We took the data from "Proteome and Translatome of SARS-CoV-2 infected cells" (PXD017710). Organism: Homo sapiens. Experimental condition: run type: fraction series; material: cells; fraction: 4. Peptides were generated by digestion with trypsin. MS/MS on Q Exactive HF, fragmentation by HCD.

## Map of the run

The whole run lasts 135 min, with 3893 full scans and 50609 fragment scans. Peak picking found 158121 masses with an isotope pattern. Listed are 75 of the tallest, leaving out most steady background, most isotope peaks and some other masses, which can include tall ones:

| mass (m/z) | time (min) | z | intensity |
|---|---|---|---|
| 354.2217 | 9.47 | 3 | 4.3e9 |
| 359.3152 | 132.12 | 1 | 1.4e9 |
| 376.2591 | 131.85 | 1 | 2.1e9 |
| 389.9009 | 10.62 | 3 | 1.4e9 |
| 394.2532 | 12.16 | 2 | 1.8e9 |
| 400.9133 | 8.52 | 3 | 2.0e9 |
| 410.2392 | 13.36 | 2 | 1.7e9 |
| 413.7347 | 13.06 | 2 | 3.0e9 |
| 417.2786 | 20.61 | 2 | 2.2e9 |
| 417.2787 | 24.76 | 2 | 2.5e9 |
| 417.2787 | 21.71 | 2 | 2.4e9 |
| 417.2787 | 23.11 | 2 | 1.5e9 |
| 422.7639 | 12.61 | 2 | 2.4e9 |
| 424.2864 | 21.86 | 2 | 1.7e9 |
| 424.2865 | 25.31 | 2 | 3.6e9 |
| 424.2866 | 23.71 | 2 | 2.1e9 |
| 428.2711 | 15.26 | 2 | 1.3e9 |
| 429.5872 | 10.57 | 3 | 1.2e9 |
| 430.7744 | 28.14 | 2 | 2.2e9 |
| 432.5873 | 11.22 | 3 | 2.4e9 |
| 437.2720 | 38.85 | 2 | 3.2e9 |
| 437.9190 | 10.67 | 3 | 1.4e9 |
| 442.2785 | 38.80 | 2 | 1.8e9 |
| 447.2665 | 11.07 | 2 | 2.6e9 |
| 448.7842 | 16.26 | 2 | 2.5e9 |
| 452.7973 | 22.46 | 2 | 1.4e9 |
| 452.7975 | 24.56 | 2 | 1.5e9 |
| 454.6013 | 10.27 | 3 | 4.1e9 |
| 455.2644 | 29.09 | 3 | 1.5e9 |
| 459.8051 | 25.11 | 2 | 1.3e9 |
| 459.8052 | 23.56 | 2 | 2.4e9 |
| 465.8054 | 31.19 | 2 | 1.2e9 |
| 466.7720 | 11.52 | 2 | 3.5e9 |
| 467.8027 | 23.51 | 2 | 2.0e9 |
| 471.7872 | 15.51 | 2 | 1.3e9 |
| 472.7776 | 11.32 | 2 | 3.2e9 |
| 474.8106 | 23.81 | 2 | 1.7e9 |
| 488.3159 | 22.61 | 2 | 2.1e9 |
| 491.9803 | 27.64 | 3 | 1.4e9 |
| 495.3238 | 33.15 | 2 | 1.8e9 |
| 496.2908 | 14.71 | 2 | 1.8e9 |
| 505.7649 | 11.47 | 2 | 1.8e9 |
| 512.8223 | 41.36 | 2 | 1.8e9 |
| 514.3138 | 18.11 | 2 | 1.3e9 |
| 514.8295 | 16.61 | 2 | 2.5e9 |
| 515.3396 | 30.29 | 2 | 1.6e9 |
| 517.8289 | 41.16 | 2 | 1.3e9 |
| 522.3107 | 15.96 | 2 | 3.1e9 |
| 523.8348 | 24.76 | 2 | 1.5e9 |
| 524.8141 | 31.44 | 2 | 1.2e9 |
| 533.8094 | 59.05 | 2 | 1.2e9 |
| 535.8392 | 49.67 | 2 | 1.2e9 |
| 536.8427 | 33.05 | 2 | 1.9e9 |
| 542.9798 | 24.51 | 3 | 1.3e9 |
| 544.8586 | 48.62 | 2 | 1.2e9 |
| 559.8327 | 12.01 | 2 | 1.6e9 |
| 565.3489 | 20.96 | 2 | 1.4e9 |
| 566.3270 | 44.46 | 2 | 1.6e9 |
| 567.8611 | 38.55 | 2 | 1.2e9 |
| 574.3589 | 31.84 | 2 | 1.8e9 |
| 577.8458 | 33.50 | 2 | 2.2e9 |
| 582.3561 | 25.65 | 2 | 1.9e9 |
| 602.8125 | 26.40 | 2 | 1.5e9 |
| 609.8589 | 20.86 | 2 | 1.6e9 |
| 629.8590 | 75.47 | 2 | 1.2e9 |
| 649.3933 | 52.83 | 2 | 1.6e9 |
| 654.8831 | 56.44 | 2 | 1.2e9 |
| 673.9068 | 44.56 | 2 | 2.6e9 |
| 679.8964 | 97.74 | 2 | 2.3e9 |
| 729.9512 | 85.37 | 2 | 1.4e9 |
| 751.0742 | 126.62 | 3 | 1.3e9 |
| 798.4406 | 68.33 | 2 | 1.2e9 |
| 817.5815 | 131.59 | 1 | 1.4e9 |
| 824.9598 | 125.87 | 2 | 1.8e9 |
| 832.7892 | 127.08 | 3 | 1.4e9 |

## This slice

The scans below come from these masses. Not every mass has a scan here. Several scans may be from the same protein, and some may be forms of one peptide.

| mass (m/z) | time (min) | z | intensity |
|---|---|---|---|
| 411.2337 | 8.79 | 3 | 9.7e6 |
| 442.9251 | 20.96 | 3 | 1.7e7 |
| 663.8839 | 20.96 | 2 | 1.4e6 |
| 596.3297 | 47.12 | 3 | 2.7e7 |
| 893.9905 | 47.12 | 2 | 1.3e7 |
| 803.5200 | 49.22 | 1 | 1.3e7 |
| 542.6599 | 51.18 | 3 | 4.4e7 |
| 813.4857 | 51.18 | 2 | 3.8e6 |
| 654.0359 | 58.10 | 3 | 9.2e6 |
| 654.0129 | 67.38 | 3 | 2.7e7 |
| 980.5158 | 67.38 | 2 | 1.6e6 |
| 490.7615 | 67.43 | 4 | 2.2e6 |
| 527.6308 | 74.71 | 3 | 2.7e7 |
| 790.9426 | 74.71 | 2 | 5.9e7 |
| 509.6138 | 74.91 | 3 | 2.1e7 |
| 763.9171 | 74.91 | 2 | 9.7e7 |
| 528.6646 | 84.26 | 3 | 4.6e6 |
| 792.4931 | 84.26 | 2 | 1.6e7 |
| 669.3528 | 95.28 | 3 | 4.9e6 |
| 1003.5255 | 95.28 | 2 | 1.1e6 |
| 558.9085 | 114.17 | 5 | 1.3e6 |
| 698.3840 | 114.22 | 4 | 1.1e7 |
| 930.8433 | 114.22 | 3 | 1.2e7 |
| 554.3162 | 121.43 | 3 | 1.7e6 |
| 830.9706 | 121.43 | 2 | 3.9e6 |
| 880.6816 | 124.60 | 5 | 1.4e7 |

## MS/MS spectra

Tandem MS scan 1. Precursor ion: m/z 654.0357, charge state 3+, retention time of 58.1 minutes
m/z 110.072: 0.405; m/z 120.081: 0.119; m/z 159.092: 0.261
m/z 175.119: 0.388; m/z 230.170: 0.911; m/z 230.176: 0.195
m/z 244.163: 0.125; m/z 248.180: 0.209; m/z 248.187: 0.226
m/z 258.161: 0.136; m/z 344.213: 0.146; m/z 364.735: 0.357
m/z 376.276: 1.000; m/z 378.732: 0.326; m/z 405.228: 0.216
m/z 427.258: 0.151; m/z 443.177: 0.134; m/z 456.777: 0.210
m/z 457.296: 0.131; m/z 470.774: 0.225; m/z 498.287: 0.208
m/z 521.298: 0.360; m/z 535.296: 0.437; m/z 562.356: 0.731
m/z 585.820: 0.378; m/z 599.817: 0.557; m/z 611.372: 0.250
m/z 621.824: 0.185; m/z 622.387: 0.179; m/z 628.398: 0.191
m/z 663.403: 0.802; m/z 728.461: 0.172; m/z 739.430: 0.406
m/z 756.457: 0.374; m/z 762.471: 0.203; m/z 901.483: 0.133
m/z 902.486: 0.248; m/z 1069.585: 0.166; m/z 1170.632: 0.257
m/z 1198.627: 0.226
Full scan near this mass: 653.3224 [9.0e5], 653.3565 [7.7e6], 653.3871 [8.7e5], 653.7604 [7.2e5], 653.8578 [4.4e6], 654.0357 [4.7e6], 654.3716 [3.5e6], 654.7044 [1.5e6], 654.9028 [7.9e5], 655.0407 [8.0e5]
Putative peptide: (+229.16)-RELQPSEEVTWK(+229.16) [0.99]
Protein: NADH dehydrogenase [ubiquinone] 1 beta subcomplex subunit 1 (NDUFB1, O75438)
Marked peaks: 159.092 = imm W, 230.170 = intact tag, 258.161 = b2++, 376.276 = y1, 378.732 = b4++, 427.258 = b5++, 443.177 = internal PSEE, 470.774 = b6++, 498.287 = b2-NH3, 535.296 = b7++, 562.356 = y2, 599.817 = b8++, 611.372 = b3-NH3, 628.398 = b3, 663.403 = y3, 728.461 = a4, 739.430 = b4-NH3, 756.457 = b4, 762.471 = y4, 1069.585 = b7, 1170.632 = a8, 1198.627 = b8

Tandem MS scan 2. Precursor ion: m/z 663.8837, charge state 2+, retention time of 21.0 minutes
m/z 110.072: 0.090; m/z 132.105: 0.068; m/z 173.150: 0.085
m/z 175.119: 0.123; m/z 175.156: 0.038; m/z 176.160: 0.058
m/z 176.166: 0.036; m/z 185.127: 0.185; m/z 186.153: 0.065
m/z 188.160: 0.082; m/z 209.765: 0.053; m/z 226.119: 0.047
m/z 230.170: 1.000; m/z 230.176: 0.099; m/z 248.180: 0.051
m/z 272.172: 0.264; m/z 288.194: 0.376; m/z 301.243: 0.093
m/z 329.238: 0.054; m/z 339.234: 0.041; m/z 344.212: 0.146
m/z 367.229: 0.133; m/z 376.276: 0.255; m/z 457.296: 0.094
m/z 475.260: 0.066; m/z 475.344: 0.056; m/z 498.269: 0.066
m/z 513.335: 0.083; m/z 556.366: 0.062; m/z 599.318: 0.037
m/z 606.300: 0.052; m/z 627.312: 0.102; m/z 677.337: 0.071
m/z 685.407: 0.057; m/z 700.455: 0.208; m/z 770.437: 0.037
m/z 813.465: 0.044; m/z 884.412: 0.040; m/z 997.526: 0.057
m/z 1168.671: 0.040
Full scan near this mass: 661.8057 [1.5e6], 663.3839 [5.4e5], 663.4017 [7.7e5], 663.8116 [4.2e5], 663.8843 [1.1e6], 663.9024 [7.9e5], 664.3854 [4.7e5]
Putative peptide: (+229.16)-HMEPQVK(+229.16) [0.99]
Protein: Mitochondrial import inner membrane translocase subunit TIM14 (DNAJC19, Q96DA6)
Marked peaks: 110.072 = imm H, 230.170 = intact tag, 339.234 = a1, 367.229 = b1, 376.276 = y1, 475.344 = y2, 498.269 = b2, 599.318 = a3, 627.312 = b3, 700.455 = y4

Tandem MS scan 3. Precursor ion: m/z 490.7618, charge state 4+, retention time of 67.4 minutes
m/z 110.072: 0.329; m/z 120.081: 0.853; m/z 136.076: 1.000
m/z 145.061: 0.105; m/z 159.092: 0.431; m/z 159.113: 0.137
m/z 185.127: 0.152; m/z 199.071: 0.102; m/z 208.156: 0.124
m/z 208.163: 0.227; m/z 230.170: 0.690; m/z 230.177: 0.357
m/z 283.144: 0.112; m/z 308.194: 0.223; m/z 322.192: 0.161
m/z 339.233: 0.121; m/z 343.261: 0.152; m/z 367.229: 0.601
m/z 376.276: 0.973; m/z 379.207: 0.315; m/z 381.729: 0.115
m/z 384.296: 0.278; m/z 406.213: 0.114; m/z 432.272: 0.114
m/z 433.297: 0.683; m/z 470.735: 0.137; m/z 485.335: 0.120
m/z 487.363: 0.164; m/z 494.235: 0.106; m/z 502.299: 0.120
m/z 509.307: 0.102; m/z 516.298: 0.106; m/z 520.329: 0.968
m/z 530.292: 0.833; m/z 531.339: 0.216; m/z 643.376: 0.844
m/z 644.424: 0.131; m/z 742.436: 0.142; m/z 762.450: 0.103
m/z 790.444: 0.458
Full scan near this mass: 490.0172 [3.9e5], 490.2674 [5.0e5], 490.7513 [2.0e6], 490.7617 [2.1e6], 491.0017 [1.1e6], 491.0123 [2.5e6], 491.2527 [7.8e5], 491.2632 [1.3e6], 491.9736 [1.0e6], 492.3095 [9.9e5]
Putative peptide: (+229.16)-HYLFYDGESVSGK(+229.16) [0.99]
Protein: Vacuolar protein sorting-associated protein 26A (VPS26A, O75436)
Marked peaks: 110.072 = imm H, 120.081 = imm F, 136.076 = imm Y, 145.061 = internal SG, 230.170 = intact tag, 322.192 = b3++, 339.233 = a1, 367.229 = b1, 376.276 = y1, 433.297 = y2, 502.299 = a2, 520.329 = y3, 530.292 = b2, 643.376 = b3, 762.450 = a4, 790.444 = b4

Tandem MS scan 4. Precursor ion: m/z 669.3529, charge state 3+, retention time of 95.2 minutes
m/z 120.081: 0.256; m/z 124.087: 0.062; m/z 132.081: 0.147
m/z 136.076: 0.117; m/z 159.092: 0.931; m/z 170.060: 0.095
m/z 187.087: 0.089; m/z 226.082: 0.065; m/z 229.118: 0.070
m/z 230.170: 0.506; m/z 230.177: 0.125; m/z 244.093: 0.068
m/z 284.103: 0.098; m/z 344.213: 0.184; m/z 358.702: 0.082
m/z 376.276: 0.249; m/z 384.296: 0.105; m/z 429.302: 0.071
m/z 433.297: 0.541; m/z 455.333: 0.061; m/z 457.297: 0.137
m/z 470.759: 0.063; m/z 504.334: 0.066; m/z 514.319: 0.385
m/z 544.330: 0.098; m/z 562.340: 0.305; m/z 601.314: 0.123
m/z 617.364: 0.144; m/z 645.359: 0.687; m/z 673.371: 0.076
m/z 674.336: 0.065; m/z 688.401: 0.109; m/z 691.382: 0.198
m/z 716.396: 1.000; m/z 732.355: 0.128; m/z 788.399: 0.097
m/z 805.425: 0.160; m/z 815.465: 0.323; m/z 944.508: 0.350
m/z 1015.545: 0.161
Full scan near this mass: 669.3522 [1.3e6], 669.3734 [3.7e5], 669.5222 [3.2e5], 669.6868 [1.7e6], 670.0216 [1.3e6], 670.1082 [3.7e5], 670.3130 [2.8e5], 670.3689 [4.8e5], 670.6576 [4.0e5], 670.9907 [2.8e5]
Putative peptide: (+229.16)-NLGMAVEAWNEEGK(+229.16) [0.99]
Protein: Acetoacetyl-CoA synthetase (AACS, Q86V21)
Marked peaks: 159.092 = imm W, 226.082 = internal NE-H2O, 229.118 = internal VE, 230.170 = intact tag, 244.093 = internal NE, 344.213 = b1, 376.276 = y1, 429.302 = a2, 433.297 = y2, 457.297 = b2, 514.319 = b3, 544.330 = y3-H2O, 562.340 = y3, 617.364 = a4, 645.359 = b4, 673.371 = y4-H2O, 688.401 = a5, 691.382 = y4, 716.396 = b5, 788.399 = y5-NH3, 805.425 = y5, 815.465 = b6, 944.508 = b7, 1015.545 = b8

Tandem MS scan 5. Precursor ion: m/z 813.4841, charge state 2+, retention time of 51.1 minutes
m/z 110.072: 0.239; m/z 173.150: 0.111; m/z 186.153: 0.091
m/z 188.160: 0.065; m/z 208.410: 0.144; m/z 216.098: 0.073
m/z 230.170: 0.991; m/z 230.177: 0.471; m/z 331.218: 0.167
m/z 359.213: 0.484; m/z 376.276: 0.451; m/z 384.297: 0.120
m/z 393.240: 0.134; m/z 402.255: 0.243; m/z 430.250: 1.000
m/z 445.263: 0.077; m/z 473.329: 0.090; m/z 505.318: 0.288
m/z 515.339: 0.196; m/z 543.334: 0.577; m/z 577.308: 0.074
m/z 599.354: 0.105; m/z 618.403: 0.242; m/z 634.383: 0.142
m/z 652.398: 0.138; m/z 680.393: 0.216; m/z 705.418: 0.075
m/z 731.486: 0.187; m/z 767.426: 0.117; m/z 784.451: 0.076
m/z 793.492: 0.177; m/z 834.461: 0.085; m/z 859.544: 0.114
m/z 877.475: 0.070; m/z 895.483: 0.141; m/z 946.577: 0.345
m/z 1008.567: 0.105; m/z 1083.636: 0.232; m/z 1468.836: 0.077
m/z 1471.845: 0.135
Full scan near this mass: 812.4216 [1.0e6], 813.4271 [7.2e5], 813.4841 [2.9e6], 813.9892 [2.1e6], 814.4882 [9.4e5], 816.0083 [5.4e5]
Putative peptide: (+229.16)-EAIHSQLLEK(+229.16) [0.99]
Protein: Prefoldin subunit 1 (PFDN1, O60925)
Marked peaks: 110.072 = imm H, 216.098 = internal SQ, 230.170 = intact tag, 331.218 = a1, 359.213 = b1, 376.276 = y1, 402.255 = a2, 430.250 = b2, 505.318 = y2, 515.339 = a3, 543.334 = b3, 618.403 = y3, 634.383 = y9++, 652.398 = a4, 680.393 = b4, 731.486 = y4, 767.426 = b5, 859.544 = y5, 877.475 = b6-H2O, 895.483 = b6, 946.577 = y6, 1008.567 = b7, 1083.636 = y7

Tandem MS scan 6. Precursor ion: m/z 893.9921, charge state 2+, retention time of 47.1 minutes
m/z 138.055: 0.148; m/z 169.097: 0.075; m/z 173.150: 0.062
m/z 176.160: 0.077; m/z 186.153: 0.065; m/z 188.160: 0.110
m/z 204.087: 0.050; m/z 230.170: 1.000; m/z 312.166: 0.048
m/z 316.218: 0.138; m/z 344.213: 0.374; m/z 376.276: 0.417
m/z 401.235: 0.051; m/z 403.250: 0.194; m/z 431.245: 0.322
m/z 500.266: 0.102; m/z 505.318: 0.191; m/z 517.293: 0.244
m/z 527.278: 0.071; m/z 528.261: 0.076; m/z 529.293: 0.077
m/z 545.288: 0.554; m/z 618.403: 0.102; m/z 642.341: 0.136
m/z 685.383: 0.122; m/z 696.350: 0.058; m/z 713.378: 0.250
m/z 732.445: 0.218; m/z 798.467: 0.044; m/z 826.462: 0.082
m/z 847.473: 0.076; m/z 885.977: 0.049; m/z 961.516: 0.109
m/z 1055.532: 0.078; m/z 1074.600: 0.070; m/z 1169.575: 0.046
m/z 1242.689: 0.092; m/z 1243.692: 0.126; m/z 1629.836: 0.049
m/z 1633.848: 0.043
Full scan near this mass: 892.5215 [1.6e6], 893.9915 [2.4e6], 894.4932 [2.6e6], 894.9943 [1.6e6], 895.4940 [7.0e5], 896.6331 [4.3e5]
Putative peptide: (+229.16)-NSNPALNDNLEK(+229.16) [0.99]
Protein: Chloride intracellular channel protein 1 (CLIC1, O00299)
Marked peaks: 169.097 = internal PA, 230.170 = intact tag, 316.218 = a1, 344.213 = b1, 376.276 = y1, 403.250 = a2, 431.245 = b2, 505.318 = y2, 517.293 = a3, 527.278 = b3-H2O, 528.261 = b3-NH3, 529.293 = y7-NH3++, 545.288 = b3, 618.403 = y3, 642.341 = b4, 685.383 = a5, 696.350 = b5-NH3, 713.378 = b5, 732.445 = y4, 798.467 = a6, 826.462 = b6, 847.473 = y5, 961.516 = y6, 1055.532 = b8, 1074.600 = y7, 1169.575 = b9, 1242.689 = y9, 1243.692 = y9 13C

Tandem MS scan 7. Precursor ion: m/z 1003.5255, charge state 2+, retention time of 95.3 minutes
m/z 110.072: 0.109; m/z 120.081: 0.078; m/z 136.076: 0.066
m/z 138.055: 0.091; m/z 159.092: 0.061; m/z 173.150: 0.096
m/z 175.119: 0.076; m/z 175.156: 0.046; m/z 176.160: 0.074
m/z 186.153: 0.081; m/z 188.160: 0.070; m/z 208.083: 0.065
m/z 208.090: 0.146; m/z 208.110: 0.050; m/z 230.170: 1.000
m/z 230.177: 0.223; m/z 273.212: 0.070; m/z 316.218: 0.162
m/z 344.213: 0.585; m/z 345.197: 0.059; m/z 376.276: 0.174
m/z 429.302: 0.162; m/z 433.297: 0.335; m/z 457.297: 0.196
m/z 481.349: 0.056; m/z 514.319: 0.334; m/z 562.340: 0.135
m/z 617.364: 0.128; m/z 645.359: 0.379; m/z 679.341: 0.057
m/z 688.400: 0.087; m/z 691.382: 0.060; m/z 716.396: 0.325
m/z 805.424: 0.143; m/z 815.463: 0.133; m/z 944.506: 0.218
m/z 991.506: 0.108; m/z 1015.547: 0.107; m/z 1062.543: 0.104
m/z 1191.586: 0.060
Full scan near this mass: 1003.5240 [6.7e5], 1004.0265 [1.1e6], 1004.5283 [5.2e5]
The same neutral mass as scan 4, at another charge and at about the same time. Shared peaks include that scan's b6, b7, b8, y1, y2, y3, y4 and y5.
Putative peptide: (+229.16)-NLGMAVEAWNEEGK(+229.16) [0.99]
Protein: Acetoacetyl-CoA synthetase (AACS, Q86V21)
Marked peaks: 159.092 = imm W, 230.170 = intact tag, 316.218 = a1, 344.213 = b1, 376.276 = y1, 429.302 = a2, 433.297 = y2, 457.297 = b2, 514.319 = b3, 562.340 = y3, 617.364 = a4, 645.359 = b4, 688.400 = a5, 691.382 = y4, 716.396 = b5, 805.424 = y5, 815.463 = b6, 944.506 = b7, 991.506 = y6, 1015.547 = b8, 1062.543 = y7, 1191.586 = y8

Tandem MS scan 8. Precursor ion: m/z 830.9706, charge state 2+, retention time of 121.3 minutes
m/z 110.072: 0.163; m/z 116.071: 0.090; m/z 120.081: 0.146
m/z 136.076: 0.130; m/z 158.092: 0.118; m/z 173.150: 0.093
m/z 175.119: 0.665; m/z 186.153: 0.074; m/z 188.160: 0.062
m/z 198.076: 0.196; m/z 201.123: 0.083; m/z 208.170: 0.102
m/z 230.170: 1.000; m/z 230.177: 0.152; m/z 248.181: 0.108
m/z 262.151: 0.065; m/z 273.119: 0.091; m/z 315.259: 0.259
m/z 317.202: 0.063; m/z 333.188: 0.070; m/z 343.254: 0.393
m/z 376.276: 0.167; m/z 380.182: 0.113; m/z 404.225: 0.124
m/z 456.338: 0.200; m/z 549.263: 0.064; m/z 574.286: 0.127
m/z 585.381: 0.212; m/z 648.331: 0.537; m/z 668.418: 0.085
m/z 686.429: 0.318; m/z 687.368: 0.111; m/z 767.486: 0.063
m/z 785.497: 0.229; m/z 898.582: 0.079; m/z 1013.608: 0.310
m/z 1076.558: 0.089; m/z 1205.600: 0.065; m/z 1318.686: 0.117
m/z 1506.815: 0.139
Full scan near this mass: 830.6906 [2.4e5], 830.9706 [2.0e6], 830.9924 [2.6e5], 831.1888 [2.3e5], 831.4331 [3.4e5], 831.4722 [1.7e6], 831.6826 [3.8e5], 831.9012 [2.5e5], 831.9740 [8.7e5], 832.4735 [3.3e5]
Putative peptide: (+229.16)-LLETVIDVSTADR [0.99]
Protein: Gem-associated protein 4 (GEMIN4, P57678)
Marked peaks: 158.092 = y1-NH3, 175.119 = y1, 201.123 = internal TV, 230.170 = intact tag, 273.119 = y2-NH3, 315.259 = a1, 343.254 = b1, 456.338 = b2, 549.263 = y5, 585.381 = b3, 648.331 = y6, 668.418 = b4-H2O, 686.429 = b4, 767.486 = b5-H2O, 785.497 = b5, 898.582 = b6, 1013.608 = b7, 1076.558 = y10, 1205.600 = y11, 1318.686 = y12

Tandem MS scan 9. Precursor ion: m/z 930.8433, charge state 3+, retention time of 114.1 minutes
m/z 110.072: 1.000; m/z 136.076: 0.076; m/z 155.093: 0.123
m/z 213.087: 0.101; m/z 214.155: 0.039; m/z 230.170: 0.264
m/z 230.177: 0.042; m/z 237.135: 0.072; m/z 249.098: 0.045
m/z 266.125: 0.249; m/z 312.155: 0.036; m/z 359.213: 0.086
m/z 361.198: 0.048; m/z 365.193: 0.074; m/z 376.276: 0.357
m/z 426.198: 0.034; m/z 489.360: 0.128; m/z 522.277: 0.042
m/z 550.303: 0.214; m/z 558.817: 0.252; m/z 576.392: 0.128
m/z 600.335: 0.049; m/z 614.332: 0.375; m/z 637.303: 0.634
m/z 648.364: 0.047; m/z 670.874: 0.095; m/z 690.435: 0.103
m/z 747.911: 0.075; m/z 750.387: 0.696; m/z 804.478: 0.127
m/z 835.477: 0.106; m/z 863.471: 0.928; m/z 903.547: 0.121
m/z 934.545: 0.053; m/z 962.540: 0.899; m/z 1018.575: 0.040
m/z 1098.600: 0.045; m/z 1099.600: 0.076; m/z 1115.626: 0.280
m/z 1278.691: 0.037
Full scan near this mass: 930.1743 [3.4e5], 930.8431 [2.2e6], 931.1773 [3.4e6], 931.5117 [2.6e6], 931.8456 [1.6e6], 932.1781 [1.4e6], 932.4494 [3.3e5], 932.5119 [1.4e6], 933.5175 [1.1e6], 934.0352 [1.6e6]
Putative peptide: (+229.16)-EYDLIVHQLATYPDVNNSIK(+229.16) [0.99]
Protein: Vacuolar protein sorting-associated protein 26A (VPS26A, O75436)
Marked peaks: 110.072 = imm H, 136.076 = imm Y, 213.087 = internal PD, 230.170 = intact tag, 237.135 = internal VH, 266.125 = internal HQ, 312.155 = internal PDV, 359.213 = b1, 365.193 = internal VHQ, 376.276 = y1, 426.198 = internal PDVN, 489.360 = y2, 522.277 = b2, 550.303 = b7++, 576.392 = y3, 614.332 = b8++, 637.303 = b3, 670.874 = b9++, 690.435 = y4, 747.911 = b11-H2O++, 750.387 = b4, 804.478 = y5, 835.477 = a5, 863.471 = b5, 903.547 = y6, 934.545 = a6, 962.540 = b6, 1018.575 = y7, 1098.600 = y8-NH3, 1099.600 = b7, 1115.626 = y8, 1278.691 = y9

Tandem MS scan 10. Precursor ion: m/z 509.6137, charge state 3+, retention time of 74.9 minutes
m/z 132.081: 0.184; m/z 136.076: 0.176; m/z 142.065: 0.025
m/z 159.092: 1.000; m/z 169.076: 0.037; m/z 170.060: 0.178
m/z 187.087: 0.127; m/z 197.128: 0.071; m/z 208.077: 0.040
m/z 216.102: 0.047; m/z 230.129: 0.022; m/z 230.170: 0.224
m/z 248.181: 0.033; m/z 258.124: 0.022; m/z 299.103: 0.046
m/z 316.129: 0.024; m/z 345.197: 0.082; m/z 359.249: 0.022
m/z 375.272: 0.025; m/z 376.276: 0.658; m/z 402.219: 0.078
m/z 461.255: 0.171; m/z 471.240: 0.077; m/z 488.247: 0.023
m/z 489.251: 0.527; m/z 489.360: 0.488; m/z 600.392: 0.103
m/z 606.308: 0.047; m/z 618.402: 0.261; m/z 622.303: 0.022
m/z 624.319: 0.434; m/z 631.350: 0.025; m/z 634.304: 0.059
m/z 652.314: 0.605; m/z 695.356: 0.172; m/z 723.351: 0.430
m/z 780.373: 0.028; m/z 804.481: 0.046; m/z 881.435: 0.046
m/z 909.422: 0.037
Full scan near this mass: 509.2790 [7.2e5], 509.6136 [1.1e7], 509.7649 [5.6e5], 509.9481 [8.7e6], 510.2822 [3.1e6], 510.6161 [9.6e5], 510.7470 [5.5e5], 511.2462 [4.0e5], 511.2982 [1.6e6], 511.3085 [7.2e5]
Putative peptide: (+229.16)-DGSYAWEIK(+229.16) [0.99]
Protein: LRP chaperone MESD (MESD, Q14696)
Marked peaks: 136.076 = imm Y, 159.092 = imm W, 230.129 = internal AW-CO, 230.170 = intact tag, 258.124 = internal AW, 316.129 = internal WE, 345.197 = b1, 359.249 = y1-NH3, 376.276 = y1, 402.219 = b2, 461.255 = a3, 471.240 = b3-H2O, 489.251 = b3, 489.360 = y2, 600.392 = y3-H2O, 618.402 = y3, 624.319 = a4, 634.304 = b4-H2O, 652.314 = b4, 695.356 = a5, 723.351 = b5, 804.481 = y4, 881.435 = a6, 909.422 = b6

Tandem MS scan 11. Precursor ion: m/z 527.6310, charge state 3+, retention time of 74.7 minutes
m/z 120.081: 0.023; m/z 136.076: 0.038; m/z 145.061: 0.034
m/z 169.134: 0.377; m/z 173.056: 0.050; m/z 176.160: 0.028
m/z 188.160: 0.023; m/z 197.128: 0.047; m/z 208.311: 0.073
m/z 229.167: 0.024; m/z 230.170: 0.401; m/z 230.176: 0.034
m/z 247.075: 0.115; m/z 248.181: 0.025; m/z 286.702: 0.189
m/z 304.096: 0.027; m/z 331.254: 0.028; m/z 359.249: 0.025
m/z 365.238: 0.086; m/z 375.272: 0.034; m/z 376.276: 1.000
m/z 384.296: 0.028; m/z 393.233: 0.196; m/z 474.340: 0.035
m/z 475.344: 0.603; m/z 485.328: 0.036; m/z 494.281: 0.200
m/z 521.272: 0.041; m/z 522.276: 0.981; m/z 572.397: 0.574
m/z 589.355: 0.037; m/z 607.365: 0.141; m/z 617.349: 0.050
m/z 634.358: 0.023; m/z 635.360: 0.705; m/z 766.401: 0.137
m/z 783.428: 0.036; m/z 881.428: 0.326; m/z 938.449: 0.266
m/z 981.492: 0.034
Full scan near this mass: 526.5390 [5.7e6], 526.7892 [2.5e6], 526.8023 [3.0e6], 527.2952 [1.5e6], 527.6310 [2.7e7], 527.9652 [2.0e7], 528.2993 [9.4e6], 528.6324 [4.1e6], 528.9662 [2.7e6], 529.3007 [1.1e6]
Putative peptide: (+229.16)-YEIMDGAPVK(+229.16) [0.99]
Protein: Vacuolar protein sorting-associated protein 26A (VPS26A, O75436)
Marked peaks: 136.076 = imm Y, 145.061 = internal DG-CO, 169.134 = internal PV-CO, 173.056 = internal DG, 197.128 = internal PV, 230.170 = intact tag, 247.075 = internal MD, 286.702 = y3++, 304.096 = internal MDG, 359.249 = y1-NH3, 365.238 = a1, 376.276 = y1, 393.233 = b1, 475.344 = y2, 494.281 = a2, 522.276 = b2, 572.397 = y3, 607.365 = a3, 617.349 = b3-H2O, 635.360 = b3, 766.401 = b4, 881.428 = b5, 938.449 = b6

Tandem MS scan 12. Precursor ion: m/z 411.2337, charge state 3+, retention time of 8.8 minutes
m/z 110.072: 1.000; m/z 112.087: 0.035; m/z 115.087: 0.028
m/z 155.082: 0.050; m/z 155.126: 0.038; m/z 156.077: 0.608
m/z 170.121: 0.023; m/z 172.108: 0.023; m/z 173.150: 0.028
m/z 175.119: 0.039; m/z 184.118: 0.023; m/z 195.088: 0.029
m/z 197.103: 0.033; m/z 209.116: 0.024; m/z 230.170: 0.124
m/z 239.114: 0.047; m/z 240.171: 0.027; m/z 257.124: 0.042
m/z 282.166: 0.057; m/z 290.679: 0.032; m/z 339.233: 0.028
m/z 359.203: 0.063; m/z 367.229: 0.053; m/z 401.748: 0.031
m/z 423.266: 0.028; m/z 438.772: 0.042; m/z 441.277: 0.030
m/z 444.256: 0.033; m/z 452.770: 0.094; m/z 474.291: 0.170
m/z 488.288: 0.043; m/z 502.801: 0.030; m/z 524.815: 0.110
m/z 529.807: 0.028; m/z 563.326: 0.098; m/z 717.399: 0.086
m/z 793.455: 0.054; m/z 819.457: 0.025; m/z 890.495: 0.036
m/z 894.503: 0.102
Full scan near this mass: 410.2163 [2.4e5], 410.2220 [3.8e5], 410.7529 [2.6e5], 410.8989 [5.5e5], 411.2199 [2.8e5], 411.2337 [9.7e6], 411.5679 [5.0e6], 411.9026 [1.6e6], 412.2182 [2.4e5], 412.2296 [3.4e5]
Putative peptide: (+229.16)-HGRPGIGATH [0.98]
Protein: Small ribosomal subunit protein uS19 (RPS15, P62841)
Marked peaks: 110.072 = imm H, 112.087 = imm R-NH3, 155.082 = internal PG, 156.077 = y1, 184.118 = b1++, 230.170 = intact tag, 239.114 = y2-H2O, 257.124 = y2, 282.166 = b3-NH3++, 290.679 = b3++, 339.233 = a1, 359.203 = b5-NH3++, 367.229 = b1, 444.256 = b7-NH3++, 452.770 = b7++, 488.288 = b8++, 529.807 = b9-H2O++, 563.326 = b3-NH3, 717.399 = b5-NH3

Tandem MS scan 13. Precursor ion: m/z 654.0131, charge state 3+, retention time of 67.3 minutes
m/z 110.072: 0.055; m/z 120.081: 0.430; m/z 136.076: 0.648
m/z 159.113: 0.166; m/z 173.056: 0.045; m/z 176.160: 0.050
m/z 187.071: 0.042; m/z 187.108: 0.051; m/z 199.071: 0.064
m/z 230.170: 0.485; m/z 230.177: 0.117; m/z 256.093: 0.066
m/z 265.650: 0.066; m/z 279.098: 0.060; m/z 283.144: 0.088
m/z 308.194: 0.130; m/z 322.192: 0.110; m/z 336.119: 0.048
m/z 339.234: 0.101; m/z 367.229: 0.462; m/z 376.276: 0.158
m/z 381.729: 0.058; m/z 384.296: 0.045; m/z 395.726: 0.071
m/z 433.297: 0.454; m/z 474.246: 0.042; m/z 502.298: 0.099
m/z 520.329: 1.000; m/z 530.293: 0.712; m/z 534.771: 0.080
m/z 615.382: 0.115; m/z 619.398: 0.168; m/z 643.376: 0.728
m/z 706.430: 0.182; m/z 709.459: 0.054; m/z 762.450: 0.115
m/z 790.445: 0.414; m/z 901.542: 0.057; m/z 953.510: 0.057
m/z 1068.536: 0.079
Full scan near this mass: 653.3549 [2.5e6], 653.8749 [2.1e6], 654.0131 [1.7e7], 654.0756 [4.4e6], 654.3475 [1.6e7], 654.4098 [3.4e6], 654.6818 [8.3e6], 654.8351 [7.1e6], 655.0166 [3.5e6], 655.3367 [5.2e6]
Same neutral mass as scan 3, at another charge and at about the same time. The peaks in common include that scan's b1, b2, b3, b3++, b4, y1, y2 and y3.
Putative peptide: (+229.16)-HYLFYDGESVSGK(+229.16) [0.99]
Protein: Vacuolar protein sorting-associated protein 26A (VPS26A, O75436)
Marked peaks: 110.072 = imm H, 120.081 = imm F, 136.076 = imm Y, 159.113 = internal SV-CO, 173.056 = internal DG, 187.071 = internal GE, 187.108 = internal SV, 230.170 = intact tag, 265.650 = b2++, 279.098 = internal YD, 322.192 = b3++, 336.119 = internal YDG, 339.234 = a1, 367.229 = b1, 376.276 = y1, 395.726 = b4++, 433.297 = y2, 502.298 = a2, 520.329 = y3, 530.293 = b2, 534.771 = b6++, 615.382 = a3, 619.398 = y4, 643.376 = b3, 706.430 = y5, 762.450 = a4, 790.445 = b4, 953.510 = b5, 1068.536 = b6

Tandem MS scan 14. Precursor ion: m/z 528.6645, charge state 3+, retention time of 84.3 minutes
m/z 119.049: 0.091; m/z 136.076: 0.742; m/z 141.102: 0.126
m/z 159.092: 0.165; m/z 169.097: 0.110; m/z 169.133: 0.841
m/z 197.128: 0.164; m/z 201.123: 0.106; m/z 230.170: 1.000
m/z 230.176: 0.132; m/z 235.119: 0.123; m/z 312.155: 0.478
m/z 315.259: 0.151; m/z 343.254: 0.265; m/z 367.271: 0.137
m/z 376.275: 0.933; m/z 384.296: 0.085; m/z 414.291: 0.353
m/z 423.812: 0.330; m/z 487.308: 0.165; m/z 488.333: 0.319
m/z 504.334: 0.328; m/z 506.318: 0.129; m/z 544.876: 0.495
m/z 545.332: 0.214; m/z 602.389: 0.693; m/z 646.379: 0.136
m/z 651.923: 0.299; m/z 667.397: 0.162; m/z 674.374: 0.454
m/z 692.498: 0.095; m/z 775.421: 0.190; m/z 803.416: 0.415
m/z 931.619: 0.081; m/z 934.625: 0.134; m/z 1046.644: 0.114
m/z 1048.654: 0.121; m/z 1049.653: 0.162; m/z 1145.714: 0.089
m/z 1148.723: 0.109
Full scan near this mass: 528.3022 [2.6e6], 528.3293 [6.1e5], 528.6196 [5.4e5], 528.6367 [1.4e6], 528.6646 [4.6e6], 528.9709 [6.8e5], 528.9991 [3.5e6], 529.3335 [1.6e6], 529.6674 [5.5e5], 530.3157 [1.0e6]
Putative peptide: (+42.01)-AAPVDLELK(+229.16)K(+229.16) [0.99]
Protein: Prefoldin subunit 1 (PFDN1, O60925)
Marked peaks: 230.170 = intact tag, 312.155 = internal PVD, 367.271 = y2++, 376.275 = y1, 423.812 = y3++, 488.333 = y4++, 544.876 = y5++, 602.389 = y6++, 651.923 = y7++

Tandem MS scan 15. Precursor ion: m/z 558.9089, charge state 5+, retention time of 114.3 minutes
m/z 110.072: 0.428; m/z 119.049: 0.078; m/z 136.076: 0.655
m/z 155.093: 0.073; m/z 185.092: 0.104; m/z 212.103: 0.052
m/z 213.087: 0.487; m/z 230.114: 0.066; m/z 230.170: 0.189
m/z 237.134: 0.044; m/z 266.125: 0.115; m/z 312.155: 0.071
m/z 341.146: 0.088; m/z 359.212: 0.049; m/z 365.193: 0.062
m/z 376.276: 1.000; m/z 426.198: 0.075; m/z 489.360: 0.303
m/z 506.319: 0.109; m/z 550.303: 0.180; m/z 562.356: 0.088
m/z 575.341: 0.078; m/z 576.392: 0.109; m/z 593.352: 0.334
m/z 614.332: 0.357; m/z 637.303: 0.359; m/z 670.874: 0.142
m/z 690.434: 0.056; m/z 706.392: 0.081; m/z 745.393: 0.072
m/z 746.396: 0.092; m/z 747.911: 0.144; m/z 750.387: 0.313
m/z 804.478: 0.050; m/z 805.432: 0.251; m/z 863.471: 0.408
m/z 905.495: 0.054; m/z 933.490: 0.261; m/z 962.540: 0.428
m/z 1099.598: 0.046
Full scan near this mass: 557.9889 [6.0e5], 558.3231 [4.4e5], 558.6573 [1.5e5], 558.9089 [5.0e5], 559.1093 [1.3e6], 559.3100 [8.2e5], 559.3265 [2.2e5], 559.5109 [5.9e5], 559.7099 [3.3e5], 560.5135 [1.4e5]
Same neutral mass as scan 9, in a different charge state and at about the same time. Shared peaks include that scan's b7++, b8++, b9++, y1, y2, y3, y4 and y5.
Putative peptide: (+229.16)-EYDLIVHQLATYPDVNNSIK(+229.16) [0.99]
Protein: Vacuolar protein sorting-associated protein 26A (VPS26A, O75436)
Marked peaks: 110.072 = imm H, 136.076 = imm Y, 185.092 = internal PD-CO, 213.087 = internal PD, 230.170 = intact tag, 237.134 = internal VH, 266.125 = internal HQ, 312.155 = internal PDV, 359.212 = b1, 365.193 = internal VHQ, 376.276 = y1, 426.198 = internal PDVN, 489.360 = y2, 550.303 = b7++, 576.392 = y3, 614.332 = b8++, 637.303 = b3, 670.874 = b9++, 690.434 = y4, 706.392 = b10++, 747.911 = b11-H2O++, 750.387 = b4, 804.478 = y5, 863.471 = b5, 962.540 = b6, 1099.598 = b7

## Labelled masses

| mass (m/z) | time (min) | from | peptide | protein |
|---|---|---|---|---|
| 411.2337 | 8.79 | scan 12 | (+229.16)-HGRPGIGATH | RPS15 |
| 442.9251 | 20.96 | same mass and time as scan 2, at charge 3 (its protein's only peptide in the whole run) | (+229.16)-HMEPQVK(+229.16) | DNAJC19 (rests on one peptide) |
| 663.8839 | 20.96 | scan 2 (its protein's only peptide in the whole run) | (+229.16)-HMEPQVK(+229.16) | DNAJC19 (rests on one peptide) |
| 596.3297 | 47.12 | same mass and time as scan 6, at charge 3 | (+229.16)-NSNPALNDNLEK(+229.16) | CLIC1 |
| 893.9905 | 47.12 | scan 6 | (+229.16)-NSNPALNDNLEK(+229.16) | CLIC1 |
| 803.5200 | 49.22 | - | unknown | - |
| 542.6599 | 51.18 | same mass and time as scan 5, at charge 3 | (+229.16)-EAIHSQLLEK(+229.16) | PFDN1 |
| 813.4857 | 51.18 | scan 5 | (+229.16)-EAIHSQLLEK(+229.16) | PFDN1 |
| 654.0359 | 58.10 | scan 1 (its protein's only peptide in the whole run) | (+229.16)-RELQPSEEVTWK(+229.16) | NDUFB1 (rests on one peptide) |
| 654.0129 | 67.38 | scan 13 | (+229.16)-HYLFYDGESVSGK(+229.16) | VPS26A |
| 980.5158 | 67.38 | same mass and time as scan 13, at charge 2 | (+229.16)-HYLFYDGESVSGK(+229.16) | VPS26A |
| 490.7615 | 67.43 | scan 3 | (+229.16)-HYLFYDGESVSGK(+229.16) | VPS26A |
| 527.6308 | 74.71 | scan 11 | (+229.16)-YEIMDGAPVK(+229.16) | VPS26A |
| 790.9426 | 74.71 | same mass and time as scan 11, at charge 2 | (+229.16)-YEIMDGAPVK(+229.16) | VPS26A |
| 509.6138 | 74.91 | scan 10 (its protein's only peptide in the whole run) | (+229.16)-DGSYAWEIK(+229.16) | MESD (rests on one peptide) |
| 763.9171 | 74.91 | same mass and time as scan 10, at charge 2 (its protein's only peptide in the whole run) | (+229.16)-DGSYAWEIK(+229.16) | MESD (rests on one peptide) |
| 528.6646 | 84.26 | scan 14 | (+42.01)-AAPVDLELK(+229.16)K(+229.16) | PFDN1 |
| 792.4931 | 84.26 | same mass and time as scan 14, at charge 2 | (+42.01)-AAPVDLELK(+229.16)K(+229.16) | PFDN1 |
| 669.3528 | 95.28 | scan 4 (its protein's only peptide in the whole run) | (+229.16)-NLGMAVEAWNEEGK(+229.16) | AACS (rests on one peptide) |
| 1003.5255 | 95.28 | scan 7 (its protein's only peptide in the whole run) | (+229.16)-NLGMAVEAWNEEGK(+229.16) | AACS (rests on one peptide) |
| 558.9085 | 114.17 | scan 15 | (+229.16)-EYDLIVHQLATYPDVNNSIK(+229.16) | VPS26A |
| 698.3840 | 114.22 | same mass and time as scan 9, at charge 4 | (+229.16)-EYDLIVHQLATYPDVNNSIK(+229.16) | VPS26A |
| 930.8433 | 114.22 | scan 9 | (+229.16)-EYDLIVHQLATYPDVNNSIK(+229.16) | VPS26A |
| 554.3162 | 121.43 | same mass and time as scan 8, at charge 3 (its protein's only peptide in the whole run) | (+229.16)-LLETVIDVSTADR | GEMIN4 (rests on one peptide) |
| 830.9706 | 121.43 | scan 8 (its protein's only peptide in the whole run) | (+229.16)-LLETVIDVSTADR | GEMIN4 (rests on one peptide) |
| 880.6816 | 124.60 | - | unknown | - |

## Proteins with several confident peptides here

- Scans 3, 9, 11, 13 and 15: 3 peptides of Vacuolar protein sorting-associated protein 26A (VPS26A, O75436). These scans cover residues 39-51, 146-165 and 233-242 of its 327 residues.
- Scans 5 and 14: 2 peptides of Prefoldin subunit 1 (PFDN1, O60925). These scans cover residues 2-11 and 74-83 of its 122 residues.